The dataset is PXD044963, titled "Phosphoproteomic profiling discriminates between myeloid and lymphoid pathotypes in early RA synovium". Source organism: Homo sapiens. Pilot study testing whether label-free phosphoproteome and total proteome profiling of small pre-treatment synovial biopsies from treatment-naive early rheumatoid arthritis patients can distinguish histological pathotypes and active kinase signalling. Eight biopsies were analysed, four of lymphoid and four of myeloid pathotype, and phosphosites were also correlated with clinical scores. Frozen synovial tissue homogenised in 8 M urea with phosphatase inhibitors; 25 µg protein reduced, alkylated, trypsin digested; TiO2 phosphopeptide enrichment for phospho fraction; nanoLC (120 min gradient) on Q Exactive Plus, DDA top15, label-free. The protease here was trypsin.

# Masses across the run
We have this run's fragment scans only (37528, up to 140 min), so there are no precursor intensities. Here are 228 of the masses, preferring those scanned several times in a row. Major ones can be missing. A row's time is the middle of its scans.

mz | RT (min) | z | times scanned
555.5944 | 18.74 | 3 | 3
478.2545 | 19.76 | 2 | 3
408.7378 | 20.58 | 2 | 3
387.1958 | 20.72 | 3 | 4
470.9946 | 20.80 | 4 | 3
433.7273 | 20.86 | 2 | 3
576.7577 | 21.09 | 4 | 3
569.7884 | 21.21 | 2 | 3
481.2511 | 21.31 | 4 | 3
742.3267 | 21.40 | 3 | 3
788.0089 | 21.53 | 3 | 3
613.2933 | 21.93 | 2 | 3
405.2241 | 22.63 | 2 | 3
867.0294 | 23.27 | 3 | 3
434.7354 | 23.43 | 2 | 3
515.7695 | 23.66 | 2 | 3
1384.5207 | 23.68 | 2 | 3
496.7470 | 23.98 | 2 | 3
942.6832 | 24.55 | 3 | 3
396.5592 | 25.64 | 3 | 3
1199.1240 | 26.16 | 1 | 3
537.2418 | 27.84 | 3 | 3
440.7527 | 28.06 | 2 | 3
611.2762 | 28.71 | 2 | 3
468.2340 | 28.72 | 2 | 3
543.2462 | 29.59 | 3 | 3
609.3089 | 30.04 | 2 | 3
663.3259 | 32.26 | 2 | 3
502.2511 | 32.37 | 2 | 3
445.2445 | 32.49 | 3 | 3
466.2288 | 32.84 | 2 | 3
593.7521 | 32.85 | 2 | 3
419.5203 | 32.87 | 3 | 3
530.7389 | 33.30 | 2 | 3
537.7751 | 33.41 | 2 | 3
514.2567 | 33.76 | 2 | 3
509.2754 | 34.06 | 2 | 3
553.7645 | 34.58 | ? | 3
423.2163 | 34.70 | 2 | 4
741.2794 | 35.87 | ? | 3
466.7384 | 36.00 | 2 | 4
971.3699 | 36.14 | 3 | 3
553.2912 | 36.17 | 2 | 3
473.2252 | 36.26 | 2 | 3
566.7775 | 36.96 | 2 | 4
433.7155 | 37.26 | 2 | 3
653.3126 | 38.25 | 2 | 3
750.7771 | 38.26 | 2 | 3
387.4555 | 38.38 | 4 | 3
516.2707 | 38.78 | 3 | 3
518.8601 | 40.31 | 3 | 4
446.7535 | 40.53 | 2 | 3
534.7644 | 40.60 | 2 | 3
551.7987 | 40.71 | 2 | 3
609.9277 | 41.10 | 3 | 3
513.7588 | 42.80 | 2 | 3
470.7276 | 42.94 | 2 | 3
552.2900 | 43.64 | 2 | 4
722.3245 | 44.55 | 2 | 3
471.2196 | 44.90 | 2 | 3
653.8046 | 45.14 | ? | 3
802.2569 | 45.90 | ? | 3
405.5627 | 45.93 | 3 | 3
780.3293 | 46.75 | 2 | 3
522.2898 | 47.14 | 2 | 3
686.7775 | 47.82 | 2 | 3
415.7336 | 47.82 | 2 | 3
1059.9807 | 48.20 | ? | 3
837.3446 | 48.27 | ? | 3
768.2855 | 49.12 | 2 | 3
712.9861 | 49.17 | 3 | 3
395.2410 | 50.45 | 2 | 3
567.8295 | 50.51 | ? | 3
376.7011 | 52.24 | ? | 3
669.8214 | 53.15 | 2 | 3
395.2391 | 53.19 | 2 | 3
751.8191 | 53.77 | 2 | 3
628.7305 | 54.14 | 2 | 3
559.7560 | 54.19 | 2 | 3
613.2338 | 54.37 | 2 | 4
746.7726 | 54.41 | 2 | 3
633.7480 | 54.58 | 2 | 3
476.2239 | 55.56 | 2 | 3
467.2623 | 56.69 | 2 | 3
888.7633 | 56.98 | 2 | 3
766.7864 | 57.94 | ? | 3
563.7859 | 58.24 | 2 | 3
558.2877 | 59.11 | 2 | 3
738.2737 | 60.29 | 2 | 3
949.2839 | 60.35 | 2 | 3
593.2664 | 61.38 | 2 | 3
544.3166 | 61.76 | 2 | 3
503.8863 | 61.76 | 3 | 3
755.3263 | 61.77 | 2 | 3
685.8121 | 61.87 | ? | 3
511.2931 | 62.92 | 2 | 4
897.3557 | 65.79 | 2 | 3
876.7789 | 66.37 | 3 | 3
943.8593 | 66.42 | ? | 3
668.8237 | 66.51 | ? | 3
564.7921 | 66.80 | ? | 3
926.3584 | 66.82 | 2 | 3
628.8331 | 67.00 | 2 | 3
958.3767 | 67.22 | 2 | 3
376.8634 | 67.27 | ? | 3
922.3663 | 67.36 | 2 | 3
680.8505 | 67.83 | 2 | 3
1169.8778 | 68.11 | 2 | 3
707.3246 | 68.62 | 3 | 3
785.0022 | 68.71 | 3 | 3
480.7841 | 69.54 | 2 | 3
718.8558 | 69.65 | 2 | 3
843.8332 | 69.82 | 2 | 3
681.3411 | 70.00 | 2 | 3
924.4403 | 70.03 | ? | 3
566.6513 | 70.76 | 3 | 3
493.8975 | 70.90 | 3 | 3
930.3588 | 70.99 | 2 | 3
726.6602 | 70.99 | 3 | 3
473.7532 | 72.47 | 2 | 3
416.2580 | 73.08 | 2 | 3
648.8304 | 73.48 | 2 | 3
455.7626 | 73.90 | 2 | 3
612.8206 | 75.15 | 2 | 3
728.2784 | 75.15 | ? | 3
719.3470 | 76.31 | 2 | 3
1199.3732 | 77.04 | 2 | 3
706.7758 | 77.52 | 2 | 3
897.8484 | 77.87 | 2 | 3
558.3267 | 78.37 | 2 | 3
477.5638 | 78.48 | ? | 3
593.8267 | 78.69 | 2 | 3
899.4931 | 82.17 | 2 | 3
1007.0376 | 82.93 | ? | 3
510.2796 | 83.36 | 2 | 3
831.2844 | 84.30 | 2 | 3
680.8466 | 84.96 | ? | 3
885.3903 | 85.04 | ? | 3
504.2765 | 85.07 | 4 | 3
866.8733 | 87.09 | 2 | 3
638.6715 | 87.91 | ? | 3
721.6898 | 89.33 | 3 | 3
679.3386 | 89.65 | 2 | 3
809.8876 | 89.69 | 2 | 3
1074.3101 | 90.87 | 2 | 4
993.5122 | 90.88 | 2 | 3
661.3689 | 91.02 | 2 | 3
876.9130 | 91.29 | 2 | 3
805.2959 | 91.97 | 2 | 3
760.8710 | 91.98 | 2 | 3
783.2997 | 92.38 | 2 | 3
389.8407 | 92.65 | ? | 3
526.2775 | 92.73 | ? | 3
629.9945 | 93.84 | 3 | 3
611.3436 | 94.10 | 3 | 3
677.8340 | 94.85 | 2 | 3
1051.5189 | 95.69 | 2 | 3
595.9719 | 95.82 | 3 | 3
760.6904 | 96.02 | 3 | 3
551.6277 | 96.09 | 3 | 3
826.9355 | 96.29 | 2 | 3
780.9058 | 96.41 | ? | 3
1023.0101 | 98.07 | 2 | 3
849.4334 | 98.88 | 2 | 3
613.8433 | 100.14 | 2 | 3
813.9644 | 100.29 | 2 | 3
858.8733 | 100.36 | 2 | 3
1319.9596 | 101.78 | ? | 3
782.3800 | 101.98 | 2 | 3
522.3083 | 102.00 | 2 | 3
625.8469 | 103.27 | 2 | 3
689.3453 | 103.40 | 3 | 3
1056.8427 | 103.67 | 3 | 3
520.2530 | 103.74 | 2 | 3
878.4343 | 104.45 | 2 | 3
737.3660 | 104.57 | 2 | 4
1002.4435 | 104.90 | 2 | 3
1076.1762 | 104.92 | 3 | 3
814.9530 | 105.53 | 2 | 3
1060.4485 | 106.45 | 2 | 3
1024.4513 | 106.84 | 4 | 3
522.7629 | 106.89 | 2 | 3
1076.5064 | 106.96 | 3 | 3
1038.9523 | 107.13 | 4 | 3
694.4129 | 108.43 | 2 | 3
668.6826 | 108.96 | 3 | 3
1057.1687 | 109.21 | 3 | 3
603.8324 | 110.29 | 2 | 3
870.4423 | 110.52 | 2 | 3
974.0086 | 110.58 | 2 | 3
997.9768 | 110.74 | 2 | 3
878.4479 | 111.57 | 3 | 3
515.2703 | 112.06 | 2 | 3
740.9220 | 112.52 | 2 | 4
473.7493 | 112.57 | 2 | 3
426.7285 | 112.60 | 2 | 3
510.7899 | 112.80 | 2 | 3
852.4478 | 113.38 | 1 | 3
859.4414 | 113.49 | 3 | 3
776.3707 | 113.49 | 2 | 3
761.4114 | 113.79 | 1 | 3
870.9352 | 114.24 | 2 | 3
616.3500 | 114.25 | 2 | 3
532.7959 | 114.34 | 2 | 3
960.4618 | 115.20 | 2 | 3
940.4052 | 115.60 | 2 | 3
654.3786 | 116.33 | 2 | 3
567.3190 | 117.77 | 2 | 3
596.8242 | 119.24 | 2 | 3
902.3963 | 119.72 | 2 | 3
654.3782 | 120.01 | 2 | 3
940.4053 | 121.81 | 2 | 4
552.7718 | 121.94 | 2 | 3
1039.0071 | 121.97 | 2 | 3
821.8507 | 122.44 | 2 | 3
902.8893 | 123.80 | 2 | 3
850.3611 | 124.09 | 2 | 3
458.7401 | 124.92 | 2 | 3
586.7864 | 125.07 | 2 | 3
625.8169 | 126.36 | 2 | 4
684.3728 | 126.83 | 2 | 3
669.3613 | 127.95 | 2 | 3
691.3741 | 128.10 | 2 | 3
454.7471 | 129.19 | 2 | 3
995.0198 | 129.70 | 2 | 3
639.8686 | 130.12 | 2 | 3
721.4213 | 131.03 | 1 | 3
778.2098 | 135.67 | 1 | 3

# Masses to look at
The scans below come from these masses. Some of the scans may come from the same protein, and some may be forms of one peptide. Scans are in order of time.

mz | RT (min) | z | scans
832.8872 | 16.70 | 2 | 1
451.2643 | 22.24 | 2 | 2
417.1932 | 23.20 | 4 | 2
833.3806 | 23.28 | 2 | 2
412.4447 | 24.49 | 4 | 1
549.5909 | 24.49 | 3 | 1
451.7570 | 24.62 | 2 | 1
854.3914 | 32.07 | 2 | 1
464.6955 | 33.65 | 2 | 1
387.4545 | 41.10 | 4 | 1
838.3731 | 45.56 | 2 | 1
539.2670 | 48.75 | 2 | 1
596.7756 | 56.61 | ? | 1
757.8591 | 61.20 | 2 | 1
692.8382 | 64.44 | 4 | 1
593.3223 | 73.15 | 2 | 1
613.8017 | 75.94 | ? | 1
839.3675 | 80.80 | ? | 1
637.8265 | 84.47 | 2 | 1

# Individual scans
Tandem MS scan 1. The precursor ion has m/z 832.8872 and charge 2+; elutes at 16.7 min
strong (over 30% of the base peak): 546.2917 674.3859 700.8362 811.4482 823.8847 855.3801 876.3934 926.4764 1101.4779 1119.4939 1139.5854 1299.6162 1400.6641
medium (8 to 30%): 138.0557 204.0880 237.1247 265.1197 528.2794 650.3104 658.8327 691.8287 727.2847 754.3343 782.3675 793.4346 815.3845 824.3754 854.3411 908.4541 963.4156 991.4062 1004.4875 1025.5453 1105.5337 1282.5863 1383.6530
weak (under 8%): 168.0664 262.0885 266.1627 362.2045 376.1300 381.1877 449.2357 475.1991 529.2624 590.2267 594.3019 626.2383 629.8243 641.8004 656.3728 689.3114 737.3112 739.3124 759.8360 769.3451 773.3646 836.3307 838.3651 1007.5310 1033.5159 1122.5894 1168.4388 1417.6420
Best candidate: TYTC(cam)NVDHKPSNTK 99%
Protein: Immunoglobulin heavy constant gamma 2 (IGHG2, P01859) (or a close relative)
Explained peaks:
ion	m/z
y3	362.2045
y4	449.2357
y5	546.2917
y6	674.3859
y7	811.4482
y8	926.4764
y9	1025.5453
y10	1139.5854
y11	1299.6162
y11++	650.3104
y12	1400.6641
y12++	700.8362
y13++	782.3675
b2	265.1197
b6	739.3124
b7	854.3411
b8	991.4062
b9	1119.4939
b13++	759.8360
y5-H2O	528.2794
y5-NH3	529.2624
y6-H2O	656.3728
y7-H2O	793.4346
y8-H2O	908.4541
y9-H2O	1007.5310
y11-NH3	1282.5863
y11-NH3++	641.8004
y12-NH3	1383.6530
y12-H2O++	691.8287
y13-H2O++	773.3646
b7-H2O	836.3307
b9-H2O	1101.4779
a2	237.1247
prec-H2O++	823.8847
prec-NH3++	824.3754
TC(cam) internal	262.0885
HK internal	266.1627
TC(cam)N internal	376.1300
DHK internal	381.1877
TC(cam)NV internal	475.1991

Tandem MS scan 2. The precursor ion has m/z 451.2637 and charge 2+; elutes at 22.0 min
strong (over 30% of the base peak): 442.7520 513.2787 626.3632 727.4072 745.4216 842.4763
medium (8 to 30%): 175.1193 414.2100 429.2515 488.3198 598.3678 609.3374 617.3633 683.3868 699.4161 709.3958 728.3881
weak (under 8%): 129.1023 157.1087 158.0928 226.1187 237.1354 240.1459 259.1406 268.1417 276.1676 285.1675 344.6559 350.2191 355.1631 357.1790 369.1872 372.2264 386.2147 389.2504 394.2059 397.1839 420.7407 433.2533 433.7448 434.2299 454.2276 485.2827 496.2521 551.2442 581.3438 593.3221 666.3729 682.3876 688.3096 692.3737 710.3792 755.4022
Best candidate: RQEVLTR 99%
Protein: Spectrin alpha chain, erythrocytic 1 (SPTA1, P02549)
Explained peaks:
ion	m/z
y1	175.1193
y2	276.1676
y3	389.2504
y4	488.3198
y5	617.3633
y6	745.4216
b2	285.1675
b3	414.2100
b4	513.2787
b5	626.3632
b6	727.4072
y1-H2O	157.1087
y1-NH3	158.0928
y2-NH3	259.1406
y3-NH3	372.2264
y6-NH3	728.3881
b2-NH3	268.1417
b3-NH3	397.1839
b4-NH3	496.2521
b5-NH3	609.3374
b6-H2O	709.3958
b6-NH3	710.3792
a3	386.2147
a4	485.2827
a5	598.3678
a6	699.4161
prec-NH3++	442.7520
QEV internal	357.1790

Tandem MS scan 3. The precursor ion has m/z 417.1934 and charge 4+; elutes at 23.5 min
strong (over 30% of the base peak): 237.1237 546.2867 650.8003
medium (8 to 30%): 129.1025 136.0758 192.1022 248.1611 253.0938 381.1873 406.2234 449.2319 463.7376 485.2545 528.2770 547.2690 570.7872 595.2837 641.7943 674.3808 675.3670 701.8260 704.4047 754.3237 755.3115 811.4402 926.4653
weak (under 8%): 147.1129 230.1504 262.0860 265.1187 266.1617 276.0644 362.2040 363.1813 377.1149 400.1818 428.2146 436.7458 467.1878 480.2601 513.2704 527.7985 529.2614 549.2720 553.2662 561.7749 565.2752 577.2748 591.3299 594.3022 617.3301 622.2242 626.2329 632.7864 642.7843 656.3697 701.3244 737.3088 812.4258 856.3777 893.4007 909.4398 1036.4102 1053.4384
Against scan 1, this peptide measures about 0.98 Da heavier. The peaks in common include scan 1's b2, y3, y4, y5, y6, y7 and y8. Moved by the same mass, divided by the ion's charge: that scan's y11++ to 650.8003, y12++ to 701.3244.
Best candidate: TYTC(cam)N(deam)VDHKPSNTK 99%
Protein: Immunoglobulin heavy constant gamma 2 (IGHG2, P01859) (or a close relative)
Explained peaks:
ion	m/z
y1	147.1129
y2	248.1611
y3	362.2040
y4	449.2319
y5	546.2867
y6	674.3808
y7	811.4402
y7++	406.2234
y8	926.4653
y8++	463.7376
y9++	513.2704
y10++	570.7872
y11++	650.8003
y12++	701.3244
b2	265.1187
y1-H2O	129.1025
y2-H2O	230.1504
y5-H2O	528.2770
y5-NH3	529.2614
y6-H2O	656.3697
y8-NH3	909.4398
y10-H2O++	561.7749
y11-H2O++	641.7943
a2	237.1237
DH internal	253.0938
TC(cam) internal	262.0860
HK internal	266.1617
C(cam)N(deam) internal	276.0644
TC(cam)N(deam) internal	377.1149
DHK internal	381.1873
PSNT internal	400.1818
N(deam)VDH internal	467.1878
imm(Y)	136.0758

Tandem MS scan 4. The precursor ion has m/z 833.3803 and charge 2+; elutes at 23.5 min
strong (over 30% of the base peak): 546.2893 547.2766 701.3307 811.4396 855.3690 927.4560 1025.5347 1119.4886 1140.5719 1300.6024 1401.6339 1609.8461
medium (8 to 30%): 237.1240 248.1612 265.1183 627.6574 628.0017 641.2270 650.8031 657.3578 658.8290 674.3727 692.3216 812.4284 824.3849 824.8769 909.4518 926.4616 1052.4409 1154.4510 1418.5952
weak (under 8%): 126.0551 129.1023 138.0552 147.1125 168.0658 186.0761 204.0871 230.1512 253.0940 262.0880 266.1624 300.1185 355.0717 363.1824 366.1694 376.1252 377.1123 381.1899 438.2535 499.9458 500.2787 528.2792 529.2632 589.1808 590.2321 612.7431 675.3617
The same neutral mass as scan 3, in a different charge state and at about the same time. Recurring here: that scan's y1, y2, y5, y6, y7, y8, y11++ and y12++.
Best candidate: TYTC(cam)N(deam)VDHKPSNTK 90%; alternatively TYTC(cam)NVDHKPSN(deam)TK 5%
Protein: Immunoglobulin heavy constant gamma 2 (IGHG2, P01859) (or a close relative)
Explained peaks for the leading candidate:
ion	m/z
y1	147.1125
y2	248.1612
y5	546.2893
y6	674.3727
y7	811.4396
y8	926.4616
y9	1025.5347
y10	1140.5719
y11	1300.6024
y11++	650.8031
y12	1401.6339
y12++	701.3307
b2	265.1183
b3	366.1694
b5	641.2270
b12	1418.5952
y1-H2O	129.1023
y2-H2O	230.1512
y5-H2O	528.2792
y5-NH3	529.2632
y6-NH3	657.3578
y8-NH3	909.4518
y12-H2O++	692.3216
a2	237.1240
prec-H2O++	824.3849
prec-NH3++	824.8769
DH internal	253.0940
TC(cam) internal	262.0880
HK internal	266.1624
TC(cam)N(deam) internal	377.1123
DHK internal	381.1899

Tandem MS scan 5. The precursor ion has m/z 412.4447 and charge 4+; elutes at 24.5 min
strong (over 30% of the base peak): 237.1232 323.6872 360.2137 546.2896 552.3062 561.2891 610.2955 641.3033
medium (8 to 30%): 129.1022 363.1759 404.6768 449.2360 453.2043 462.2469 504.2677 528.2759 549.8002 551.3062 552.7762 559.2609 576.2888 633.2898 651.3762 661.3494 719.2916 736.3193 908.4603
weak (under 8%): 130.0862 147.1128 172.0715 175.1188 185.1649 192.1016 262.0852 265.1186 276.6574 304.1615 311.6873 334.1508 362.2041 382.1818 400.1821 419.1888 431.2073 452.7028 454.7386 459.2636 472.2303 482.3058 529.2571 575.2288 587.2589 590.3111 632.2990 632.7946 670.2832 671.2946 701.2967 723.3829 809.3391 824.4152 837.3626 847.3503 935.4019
Against scan 1, this peptide measures about 18.01 Da lighter. Recurring here: scan 1's b2, y3, y4 and y5. Moved by the same mass, divided by the ion's charge: that scan's y8 to 908.4603, y11++ to 641.3033.
Best candidate: TYTC(cam)NVD(-h2o)HKPSNTK 85%
Protein: Immunoglobulin heavy constant gamma 2 (IGHG2, P01859) (or a close relative)
Explained peaks:
ion	m/z
y1	147.1128
y3	362.2041
y4	449.2360
y5	546.2896
y8	908.4603
y9++	504.2677
y10++	561.2891
y11++	641.3033
b2	265.1186
b10+++	400.1821
y1-H2O	129.1022
y1-NH3	130.0862
y5-H2O	528.2759
y5-NH3	529.2571
y10-NH3++	552.7762
y11-H2O++	632.2990
y11-NH3++	632.7946
a2	237.1232
VD(-h2o)H internal	334.1508
D(-h2o)HK internal	363.1759
VD(-h2o)HK internal	462.2469

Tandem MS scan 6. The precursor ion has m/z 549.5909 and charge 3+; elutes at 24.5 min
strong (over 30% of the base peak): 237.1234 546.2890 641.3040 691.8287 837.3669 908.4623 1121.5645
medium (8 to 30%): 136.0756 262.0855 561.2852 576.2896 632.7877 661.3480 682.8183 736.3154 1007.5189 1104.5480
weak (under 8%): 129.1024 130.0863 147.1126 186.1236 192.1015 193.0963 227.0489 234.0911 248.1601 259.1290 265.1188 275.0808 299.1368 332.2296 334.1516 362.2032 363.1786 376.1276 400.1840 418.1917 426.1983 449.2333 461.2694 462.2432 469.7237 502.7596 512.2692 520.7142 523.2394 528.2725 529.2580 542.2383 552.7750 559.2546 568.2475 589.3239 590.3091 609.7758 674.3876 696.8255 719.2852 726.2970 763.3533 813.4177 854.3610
The same neutral mass as scan 5, in a different charge state and at about the same time. The peaks in common include that scan's b2, y1, y3, y4, y5, y8, y10++ and y11++.
Best candidate: TYTC(cam)NVD(-h2o)HKPSNTK 85%
Protein: Immunoglobulin heavy constant gamma 2 (IGHG2, P01859) (or a close relative)
Explained peaks:
ion	m/z
y1	147.1126
y2	248.1601
y3	362.2032
y4	449.2333
y5	546.2890
y6	674.3876
y8	908.4623
y9	1007.5189
y10	1121.5645
y10++	561.2852
y11++	641.3040
y12++	691.8287
b2	265.1188
y1-H2O	129.1024
y1-NH3	130.0863
y5-H2O	528.2725
y5-NH3	529.2580
y10-NH3	1104.5480
y10-NH3++	552.7750
y11-NH3++	632.7877
y12-H2O++	682.8183
b9-H2O++	542.2383
a2	237.1234
TC(cam)-CO internal	234.0911
TC(cam) internal	262.0855
C(cam)N internal	275.0808
PSN internal	299.1368
VD(-h2o)H internal	334.1516
D(-h2o)HK internal	363.1786
TC(cam)N internal	376.1276
PSNT internal	400.1840
VD(-h2o)HK internal	462.2432
imm(Y)	136.0756

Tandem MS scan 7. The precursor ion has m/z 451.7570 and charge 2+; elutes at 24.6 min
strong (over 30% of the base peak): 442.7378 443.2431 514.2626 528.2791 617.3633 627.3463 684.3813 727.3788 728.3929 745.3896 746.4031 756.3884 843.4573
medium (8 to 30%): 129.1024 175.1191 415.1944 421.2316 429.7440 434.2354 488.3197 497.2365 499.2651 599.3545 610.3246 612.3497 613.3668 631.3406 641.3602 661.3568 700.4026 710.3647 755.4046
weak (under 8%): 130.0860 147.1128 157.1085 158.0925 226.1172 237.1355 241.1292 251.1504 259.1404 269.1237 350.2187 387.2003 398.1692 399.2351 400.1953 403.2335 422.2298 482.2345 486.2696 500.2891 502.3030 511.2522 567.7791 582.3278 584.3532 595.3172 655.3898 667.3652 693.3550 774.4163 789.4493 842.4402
Compared with scan 2, this peptide measures about 0.99 Da heavier. Recurring here: scan 2's y1, y4 and y5. Moved by the same mass: scan 2's b3 to 415.1944, b4 to 514.2626, b5 to 627.3463, b6 to 728.3929, y6 to 746.4031.
Best candidate: RQ(deam)EVLTR 99%
Protein: Spectrin alpha chain, erythrocytic 1 (SPTA1, P02549)
Explained peaks:
ion	m/z
y1	175.1191
y4	488.3197
y5	617.3633
y6	746.4031
b3	415.1944
b4	514.2626
b5	627.3463
b6	728.3929
y1-H2O	157.1085
y1-NH3	158.0925
y2-NH3	259.1404
y5-H2O	599.3545
b2-NH3	269.1237
b3-NH3	398.1692
b4-NH3	497.2365
b5-NH3	610.3246
a3	387.2003
a4	486.2696
a6	700.4026
prec-NH3++	443.2431

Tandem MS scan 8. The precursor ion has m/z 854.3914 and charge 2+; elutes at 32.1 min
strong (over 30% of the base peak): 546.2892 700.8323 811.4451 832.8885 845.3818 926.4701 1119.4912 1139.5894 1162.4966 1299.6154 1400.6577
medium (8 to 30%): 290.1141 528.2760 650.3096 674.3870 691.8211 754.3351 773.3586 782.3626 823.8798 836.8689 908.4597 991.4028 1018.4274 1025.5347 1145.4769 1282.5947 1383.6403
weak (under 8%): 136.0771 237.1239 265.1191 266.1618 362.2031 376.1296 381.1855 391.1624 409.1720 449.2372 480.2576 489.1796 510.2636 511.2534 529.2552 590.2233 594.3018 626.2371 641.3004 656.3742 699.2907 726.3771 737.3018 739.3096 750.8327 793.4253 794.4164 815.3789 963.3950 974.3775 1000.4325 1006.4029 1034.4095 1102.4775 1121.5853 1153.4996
Against scan 1, the neutral mass is about 43.01 Da heavier. Shared peaks include that scan's y8, y9, y10, y11, y11++, y12, y12++ and y13++. Shifted by that mass: that scan's b8 to 1034.4095, b9 to 1162.4966.
Best candidate: (carb)-TYTC(cam)NVDHKPSNTK 85%
Protein: Immunoglobulin heavy constant gamma 2 (IGHG2, P01859) (or a close relative)
Explained peaks:
ion	m/z
y3	362.2031
y4	449.2372
y5	546.2892
y6	674.3870
y7	811.4451
y8	926.4701
y9	1025.5347
y10	1139.5894
y11	1299.6154
y11++	650.3096
y12	1400.6577
y12++	700.8323
y13++	782.3626
b3	409.1720
b8	1034.4095
b9	1162.4966
y5-H2O	528.2760
y5-NH3	529.2552
y6-H2O	656.3742
y7-H2O	793.4253
y7-NH3	794.4164
y8-H2O	908.4597
y10-H2O	1121.5853
y11-NH3	1282.5947
y11-H2O++	641.3004
y12-NH3	1383.6403
y12-H2O++	691.8211
y13-H2O++	773.3586
b2-H2O	290.1141
b3-H2O	391.1624
b9-NH3	1145.4769
a8	1006.4029
prec-H2O++	845.3818
YT-CO internal	237.1239
YT internal	265.1191
HK internal	266.1618
TC(cam)N internal	376.1296
DHK internal	381.1855
VDHK internal	480.2576
C(cam)NVD internal	489.1796
imm(Y)	136.0771

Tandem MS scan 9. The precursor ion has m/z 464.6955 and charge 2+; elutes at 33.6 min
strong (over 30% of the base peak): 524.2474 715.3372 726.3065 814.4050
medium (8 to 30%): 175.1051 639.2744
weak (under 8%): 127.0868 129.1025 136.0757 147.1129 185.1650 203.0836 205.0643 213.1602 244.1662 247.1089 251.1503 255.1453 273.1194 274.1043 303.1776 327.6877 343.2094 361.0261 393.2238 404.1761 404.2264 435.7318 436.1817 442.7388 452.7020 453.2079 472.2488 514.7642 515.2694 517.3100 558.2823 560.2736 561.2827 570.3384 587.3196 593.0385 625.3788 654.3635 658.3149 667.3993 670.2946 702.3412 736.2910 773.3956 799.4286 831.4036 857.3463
Best candidate: AMSDAYDR 99%
Protein: Purine nucleoside phosphorylase (PNP, P00491)
Explained peaks:
ion	m/z
y3	453.2079
y4	524.2474
y5	639.2744
y6	726.3065
y7	857.3463
b2	203.0836
y2-NH3	273.1194
y3-NH3	436.1817
SDA internal	274.1043
imm(Y)	136.0757

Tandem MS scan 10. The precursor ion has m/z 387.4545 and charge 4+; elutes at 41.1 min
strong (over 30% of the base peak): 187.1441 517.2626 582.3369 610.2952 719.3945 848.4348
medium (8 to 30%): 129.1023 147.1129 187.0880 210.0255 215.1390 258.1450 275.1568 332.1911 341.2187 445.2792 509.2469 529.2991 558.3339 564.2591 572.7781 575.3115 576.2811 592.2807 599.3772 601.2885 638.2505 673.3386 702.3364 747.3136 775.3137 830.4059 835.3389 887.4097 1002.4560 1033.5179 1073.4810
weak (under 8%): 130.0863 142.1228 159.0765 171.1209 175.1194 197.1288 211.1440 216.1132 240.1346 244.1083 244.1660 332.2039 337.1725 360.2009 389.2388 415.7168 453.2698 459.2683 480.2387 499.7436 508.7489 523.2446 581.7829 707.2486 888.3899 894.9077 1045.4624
Best candidate: LTIGEGQQ(deam)HHLGGAK 65%; alternatively LTIGEGQ(deam)QHHLGGAK 30%
Protein: Fibrinogen gamma chain (FGG, P02679)
Explained peaks for the leading candidate:
ion	m/z
y1	147.1129
y4	332.1911
y5	445.2792
y6	582.3369
y7	719.3945
y7++	360.2009
y8	848.4348
y10	1033.5179
y10++	517.2626
y11++	581.7829
y12++	610.2952
b2	215.1390
y1-H2O	129.1023
y1-NH3	130.0863
y3-NH3	258.1450
y9-NH3++	480.2387
y10-NH3++	508.7489
y11-H2O++	572.7781
y12-H2O++	601.2885
b2-H2O	197.1288
a2	187.1441

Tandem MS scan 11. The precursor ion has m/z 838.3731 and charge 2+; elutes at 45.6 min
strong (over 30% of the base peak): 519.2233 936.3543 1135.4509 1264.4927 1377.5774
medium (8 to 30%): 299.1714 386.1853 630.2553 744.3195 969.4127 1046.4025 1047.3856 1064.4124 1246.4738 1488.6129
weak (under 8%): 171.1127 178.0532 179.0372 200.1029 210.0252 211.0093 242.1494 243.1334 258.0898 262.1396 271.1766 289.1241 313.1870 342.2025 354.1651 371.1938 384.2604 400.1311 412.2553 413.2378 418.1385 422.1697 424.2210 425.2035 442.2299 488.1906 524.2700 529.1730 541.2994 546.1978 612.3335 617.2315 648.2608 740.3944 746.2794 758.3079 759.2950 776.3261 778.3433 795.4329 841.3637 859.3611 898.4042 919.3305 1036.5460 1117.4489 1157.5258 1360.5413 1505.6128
Best candidate: VAQLEAQC(cam)QEPC(cam)KD 99%
Protein: Fibrinogen gamma chain (FGG, P02679)
Explained peaks:
ion	m/z
y2	262.1396
y3	422.1697
y4	519.2233
y5	648.2608
y6	776.3261
y7	936.3543
y8	1064.4124
y9	1135.4509
y10	1264.4927
y11	1377.5774
b2	171.1127
b3	299.1714
b4	412.2553
b5	541.2994
b6	612.3335
b7	740.3944
b10	1157.5258
y5-H2O	630.2553
y6-H2O	758.3079
y6-NH3	759.2950
y7-NH3	919.3305
y8-H2O	1046.4025
y8-NH3	1047.3856
y9-H2O	1117.4489
y10-H2O	1246.4738
y11-NH3	1360.5413
y12-NH3	1488.6129
y12-H2O++	744.3195
b5-NH3	524.2700
a3	271.1766
a4	384.2604
AQ internal	200.1029
QL internal	242.1494
LE internal	243.1334
PC(cam) internal	258.0898
AQL internal	313.1870
QLE internal	371.1938
PC(cam)K internal	386.1853
C(cam)QE-H2O internal	400.1311
C(cam)QE internal	418.1385
AQLE internal	442.2299
AQC(cam)Q internal	488.1906
QC(cam)QE internal	546.1978

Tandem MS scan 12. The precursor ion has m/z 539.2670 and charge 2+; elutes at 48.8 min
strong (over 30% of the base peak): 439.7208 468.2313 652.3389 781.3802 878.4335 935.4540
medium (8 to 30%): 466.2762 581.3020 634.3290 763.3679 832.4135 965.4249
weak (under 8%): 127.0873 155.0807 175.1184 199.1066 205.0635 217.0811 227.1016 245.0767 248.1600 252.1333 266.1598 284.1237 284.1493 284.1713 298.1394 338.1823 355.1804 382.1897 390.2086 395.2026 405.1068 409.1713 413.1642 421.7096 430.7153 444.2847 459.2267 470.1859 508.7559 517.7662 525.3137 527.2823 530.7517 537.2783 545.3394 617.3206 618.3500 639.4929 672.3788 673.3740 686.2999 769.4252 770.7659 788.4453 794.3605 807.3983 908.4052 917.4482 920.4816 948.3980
Best candidate: (carb)-VGPEADKYR 85%
Protein: Fibrinogen gamma chain (FGG, P02679)
Explained peaks:
ion	m/z
y1	175.1184
y2	338.1823
y3	466.2762
y4	581.3020
y5	652.3389
y6	781.3802
y7	878.4335
y7++	439.7208
y8	935.4540
y8++	468.2313
y5-H2O	634.3290
y6-H2O	763.3679
y6-H2O++	382.1897
y7-H2O++	430.7153
y8-H2O	917.4482
y8-H2O++	459.2267
prec-NH3++	530.7517
GP-CO internal	127.0873
GP internal	155.0807
PE-CO internal	199.1066
PE internal	227.1016
GPE internal	284.1237
PEA internal	298.1394
PEAD internal	413.1642

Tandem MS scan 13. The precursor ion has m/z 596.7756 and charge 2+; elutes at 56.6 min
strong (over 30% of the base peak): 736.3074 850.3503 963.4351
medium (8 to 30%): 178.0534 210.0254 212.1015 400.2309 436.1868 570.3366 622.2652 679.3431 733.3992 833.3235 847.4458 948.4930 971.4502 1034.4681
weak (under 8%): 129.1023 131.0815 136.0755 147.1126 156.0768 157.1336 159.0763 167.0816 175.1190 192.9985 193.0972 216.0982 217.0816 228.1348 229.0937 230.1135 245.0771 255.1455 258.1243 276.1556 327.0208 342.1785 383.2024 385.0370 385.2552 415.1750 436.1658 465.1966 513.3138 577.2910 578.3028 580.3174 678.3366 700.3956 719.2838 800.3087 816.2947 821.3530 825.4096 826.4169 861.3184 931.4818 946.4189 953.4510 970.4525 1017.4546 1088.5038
Best candidate: ASALNNWC(cam)EK 99%
Protein: Spectrin alpha chain, erythrocytic 1 (SPTA1, P02549)
Explained peaks:
ion	m/z
y1	147.1126
y2	276.1556
y3	436.1868
y4	622.2652
y5	736.3074
y6	850.3503
y7	963.4351
y8	1034.4681
b2	159.0763
b3	230.1135
y1-H2O	129.1023
y5-NH3	719.2838
y6-NH3	833.3235
y8-NH3	1017.4546
b3-H2O	212.1015
a2	131.0815
LN internal	228.1348
NN internal	229.0937
LNN internal	342.1785
NNW internal	415.1750

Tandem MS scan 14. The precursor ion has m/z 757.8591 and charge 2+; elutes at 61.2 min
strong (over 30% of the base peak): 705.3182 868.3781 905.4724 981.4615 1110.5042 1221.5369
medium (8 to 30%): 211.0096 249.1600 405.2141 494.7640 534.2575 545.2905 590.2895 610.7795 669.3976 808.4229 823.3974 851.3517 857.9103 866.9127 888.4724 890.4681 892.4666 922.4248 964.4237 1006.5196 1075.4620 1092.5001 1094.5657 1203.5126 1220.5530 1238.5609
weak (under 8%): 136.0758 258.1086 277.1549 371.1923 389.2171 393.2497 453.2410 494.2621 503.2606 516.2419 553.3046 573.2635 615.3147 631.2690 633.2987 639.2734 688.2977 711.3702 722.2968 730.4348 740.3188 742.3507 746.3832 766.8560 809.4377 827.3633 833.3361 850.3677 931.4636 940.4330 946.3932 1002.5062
Best candidate: YLQEIYN(deam)SNNQK 98%
Protein: Fibrinogen gamma chain (FGG, P02679)
Explained peaks:
ion	m/z
y3	389.2171
y4	503.2606
y5	590.2895
y6	705.3182
y7	868.3781
y8	981.4615
y9	1110.5042
y10	1238.5609
b2	277.1549
b3	405.2141
b4	534.2575
y5-NH3	573.2635
y6-NH3	688.2977
y7-H2O	850.3677
y7-NH3	851.3517
y8-NH3	964.4237
y9-H2O	1092.5001
y10-H2O	1220.5530
y10-NH3	1221.5369
y10-H2O++	610.7795
b4-H2O	516.2419
a2	249.1600
QE internal	258.1086
LQE internal	371.1923
imm(Y)	136.0758

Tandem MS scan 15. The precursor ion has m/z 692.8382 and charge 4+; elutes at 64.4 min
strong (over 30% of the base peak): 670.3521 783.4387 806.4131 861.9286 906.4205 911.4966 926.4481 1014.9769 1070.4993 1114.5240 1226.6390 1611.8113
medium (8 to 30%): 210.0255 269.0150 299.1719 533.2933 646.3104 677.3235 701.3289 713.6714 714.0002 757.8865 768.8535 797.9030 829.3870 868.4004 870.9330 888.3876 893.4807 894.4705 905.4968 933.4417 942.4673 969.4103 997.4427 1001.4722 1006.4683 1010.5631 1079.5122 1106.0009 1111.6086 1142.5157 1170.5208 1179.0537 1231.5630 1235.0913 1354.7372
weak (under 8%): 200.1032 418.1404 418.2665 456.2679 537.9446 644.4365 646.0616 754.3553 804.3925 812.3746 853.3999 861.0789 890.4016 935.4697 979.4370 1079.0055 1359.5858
Relative to scan 11, the neutral mass is about 1092.59 Da heavier. The peaks in common include that scan's b3. Moved by the same mass: that scan's y2 to 1354.7372 (y12 here), y4 to 1611.8113 (y14 here).
Best candidate: VAQLEAQC(cam)QEPC(cam)KDTVQIHDITGK 99%
Protein: Fibrinogen gamma chain (FGG, P02679)
Explained peaks:
ion	m/z
y4	418.2665
y5	533.2933
y6	670.3521
y7	783.4387
y8	911.4966
y9	1010.5631
y10	1111.6086
y11	1226.6390
y12	1354.7372
y13++	757.8865
y14	1611.8113
y14++	806.4131
y14+++	537.9446
y15++	870.9330
y17++	1014.9769
y18++	1079.0055
y19++	1114.5240
y20++	1179.0537
b3	299.1719
y8-H2O	893.4807
y8-NH3	894.4705
y14-NH3++	797.9030
y15-H2O++	861.9286
y16-NH3++	926.4481
y17-NH3++	1006.4683
y18-NH3++	1070.4993
AQ internal	200.1032
C(cam)QE internal	418.1404
PC(cam)KDTV internal	701.3289
y18++ M+1	1079.5122

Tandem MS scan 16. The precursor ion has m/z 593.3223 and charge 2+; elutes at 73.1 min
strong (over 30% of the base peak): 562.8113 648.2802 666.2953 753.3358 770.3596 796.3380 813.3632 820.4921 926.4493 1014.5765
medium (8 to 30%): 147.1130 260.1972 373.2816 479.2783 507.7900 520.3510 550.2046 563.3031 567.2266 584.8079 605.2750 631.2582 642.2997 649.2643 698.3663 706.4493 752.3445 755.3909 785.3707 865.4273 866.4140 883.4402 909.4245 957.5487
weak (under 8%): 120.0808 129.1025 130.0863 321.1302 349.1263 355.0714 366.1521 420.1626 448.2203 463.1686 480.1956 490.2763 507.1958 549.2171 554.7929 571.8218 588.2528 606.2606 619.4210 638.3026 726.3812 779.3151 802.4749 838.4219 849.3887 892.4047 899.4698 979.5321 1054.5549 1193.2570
Best candidate: (carb)-QGHNSVFLIK 90%
Protein: Hemopexin (HPX, P02790)
Explained peaks:
ion	m/z
y1	147.1130
y2	260.1972
y3	373.2816
y4	520.3510
y5	619.4210
y6	706.4493
y7	820.4921
y8	957.5487
y8++	479.2783
y9	1014.5765
y9++	507.7900
b3	366.1521
b4	480.1956
b5	567.2266
b6	666.2953
b7	813.3632
b8	926.4493
y1-H2O	129.1025
y1-NH3	130.0863
y7-H2O	802.4749
b3-NH3	349.1263
b4-NH3	463.1686
b5-H2O	549.2171
b5-NH3	550.2046
b6-H2O	648.2802
b6-NH3	649.2643
b7-NH3	796.3380
b8-NH3	909.4245
a6	638.3026
a7	785.3707
prec-NH3++	584.8079
NSVF internal	448.2203
imm(F)	120.0808

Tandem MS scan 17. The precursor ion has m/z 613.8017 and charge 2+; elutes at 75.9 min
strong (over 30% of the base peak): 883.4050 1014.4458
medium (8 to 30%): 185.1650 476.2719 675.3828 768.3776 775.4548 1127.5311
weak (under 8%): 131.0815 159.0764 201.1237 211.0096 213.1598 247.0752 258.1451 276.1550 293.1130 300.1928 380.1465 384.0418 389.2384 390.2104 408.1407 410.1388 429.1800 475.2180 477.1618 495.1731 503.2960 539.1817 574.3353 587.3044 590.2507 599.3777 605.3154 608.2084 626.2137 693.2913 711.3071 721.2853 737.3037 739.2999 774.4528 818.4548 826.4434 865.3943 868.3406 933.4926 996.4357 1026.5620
Best candidate: VIMDYESLEK 99%
Protein: Purine nucleoside phosphorylase (PNP, P00491)
Explained peaks:
ion	m/z
y2	276.1550
y3	389.2384
y4	476.2719
y5	605.3154
y6	768.3776
y7	883.4050
y8	1014.4458
y9	1127.5311
b2	213.1598
y2-H2O	258.1451
y5-H2O	587.3044
y7-H2O	865.3943
y8-H2O	996.4357
a2	185.1650
SL internal	201.1237
MD internal	247.0752
YE internal	293.1130
YES internal	380.1465
DYE internal	408.1407
MDY internal	410.1388
DYES internal	495.1731
MDYE internal	539.1817

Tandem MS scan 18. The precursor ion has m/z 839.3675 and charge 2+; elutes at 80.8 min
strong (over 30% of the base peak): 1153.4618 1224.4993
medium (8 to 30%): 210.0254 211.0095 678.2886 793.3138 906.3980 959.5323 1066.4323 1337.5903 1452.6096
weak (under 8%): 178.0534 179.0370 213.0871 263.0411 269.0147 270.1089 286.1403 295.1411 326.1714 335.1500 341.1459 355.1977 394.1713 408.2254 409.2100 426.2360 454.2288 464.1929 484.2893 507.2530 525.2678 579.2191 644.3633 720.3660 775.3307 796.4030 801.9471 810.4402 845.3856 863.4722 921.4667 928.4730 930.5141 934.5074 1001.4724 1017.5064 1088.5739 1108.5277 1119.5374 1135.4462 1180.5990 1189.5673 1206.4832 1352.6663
Best candidate: AGPDLASC(cam)LDVDEC(cam)R 99%
Protein: Latent-transforming growth factor beta-binding protein 4 (LTBP4, Q8N2S1)
Explained peaks:
ion	m/z
y2	335.1500
y3	464.1929
y4	579.2191
y5	678.2886
y6	793.3138
y7	906.3980
y8	1066.4323
y9	1153.4618
y10	1224.4993
y11	1337.5903
y12	1452.6096
y13++	775.3307
b4	341.1459
b5	454.2288
b6	525.2678
y9-H2O	1135.4462
y10-H2O	1206.4832
b6-H2O	507.2530
a5	426.2360
PD internal	213.0871
GPD internal	270.1089
PDL internal	326.1714

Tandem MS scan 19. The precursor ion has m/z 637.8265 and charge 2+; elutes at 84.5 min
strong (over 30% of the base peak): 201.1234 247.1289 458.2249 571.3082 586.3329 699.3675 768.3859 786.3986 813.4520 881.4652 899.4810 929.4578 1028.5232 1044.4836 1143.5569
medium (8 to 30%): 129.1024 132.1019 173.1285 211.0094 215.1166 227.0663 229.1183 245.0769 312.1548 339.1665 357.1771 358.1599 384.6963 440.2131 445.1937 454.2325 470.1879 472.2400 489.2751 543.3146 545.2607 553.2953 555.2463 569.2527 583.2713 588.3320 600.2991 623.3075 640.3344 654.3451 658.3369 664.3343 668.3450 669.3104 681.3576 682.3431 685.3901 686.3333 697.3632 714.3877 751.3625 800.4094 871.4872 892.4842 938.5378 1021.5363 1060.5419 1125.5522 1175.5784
Best candidate: VDKDLQSLEDI 99%
Protein: Fibrinogen gamma chain (FGG, P02679)
Explained peaks:
ion	m/z
y1	132.1019
y2	247.1289
y9	1060.5419
y10	1175.5784
b4	458.2249
b5	571.3082
b6	699.3675
b7	786.3986
b8	899.4810
b9	1028.5232
b10	1143.5569
y2-H2O	229.1183
y3-H2O	358.1599
y6-H2O	686.3333
y7-NH3	800.4094
b4-H2O	440.2131
b5-H2O	553.2953
b6-H2O	681.3576
b6-NH3	682.3431
b7-H2O	768.3859
b7-H2O++	384.6963
b8-H2O	881.4652
a5	543.3146
a8	871.4872
SL-CO internal	173.1285
SL internal	201.1234
ED-H2O internal	227.0663
ED internal	245.0769
DLQ internal	357.1771
SLED internal	445.1937
DKDL internal	472.2400

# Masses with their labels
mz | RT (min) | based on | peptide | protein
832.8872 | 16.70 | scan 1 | TYTC(cam)NVDHKPSNTK | IGHG2 (or a close relative)
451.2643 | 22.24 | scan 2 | RQEVLTR | SPTA1
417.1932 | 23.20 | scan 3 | TYTC(cam)N(deam)VDHKPSNTK | IGHG2 (or a close relative)
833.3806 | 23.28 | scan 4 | TYTC(cam)N(deam)VDHKPSNTK (site uncertain) | IGHG2 (or a close relative)
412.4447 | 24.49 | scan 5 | TYTC(cam)NVD(-h2o)HKPSNTK | IGHG2 (or a close relative)
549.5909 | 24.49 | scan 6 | TYTC(cam)NVD(-h2o)HKPSNTK | IGHG2 (or a close relative)
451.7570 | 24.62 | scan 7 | RQ(deam)EVLTR | SPTA1
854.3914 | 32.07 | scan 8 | (carb)-TYTC(cam)NVDHKPSNTK | IGHG2 (or a close relative)
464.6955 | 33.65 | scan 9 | AMSDAYDR | PNP
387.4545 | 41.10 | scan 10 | LTIGEGQQ(deam)HHLGGAK (site uncertain) | FGG
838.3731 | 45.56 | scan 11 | VAQLEAQC(cam)QEPC(cam)KD | FGG
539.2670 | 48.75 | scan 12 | (carb)-VGPEADKYR | FGG
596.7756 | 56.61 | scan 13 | ASALNNWC(cam)EK | SPTA1
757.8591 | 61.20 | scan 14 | YLQEIYN(deam)SNNQK | FGG
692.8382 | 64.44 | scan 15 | VAQLEAQC(cam)QEPC(cam)KDTVQIHDITGK | FGG
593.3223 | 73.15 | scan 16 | (carb)-QGHNSVFLIK | HPX
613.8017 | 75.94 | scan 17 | VIMDYESLEK | PNP
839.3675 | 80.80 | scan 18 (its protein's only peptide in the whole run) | AGPDLASC(cam)LDVDEC(cam)R | LTBP4 (rests on one peptide)
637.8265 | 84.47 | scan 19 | VDKDLQSLEDI | FGG

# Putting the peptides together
- Scans 2, 7 and 13: 2 peptides of Spectrin alpha chain, erythrocytic 1 (SPTA1, P02549). These scans cover residues 28-34 and 2052-2061 of its 2419 residues.
- Scans 9 and 17: 2 peptides of Purine nucleoside phosphorylase (PNP, P00491). These scans cover residues 161-168 and 245-254 of its 289 residues.
- Scans 10, 11, 12, 14, 15 and 19: 6 peptides of Fibrinogen gamma chain (FGG, P02679). These scans cover residues 62-72, 135-146, 154-177, 293-301 and 418-432 of its 453 residues.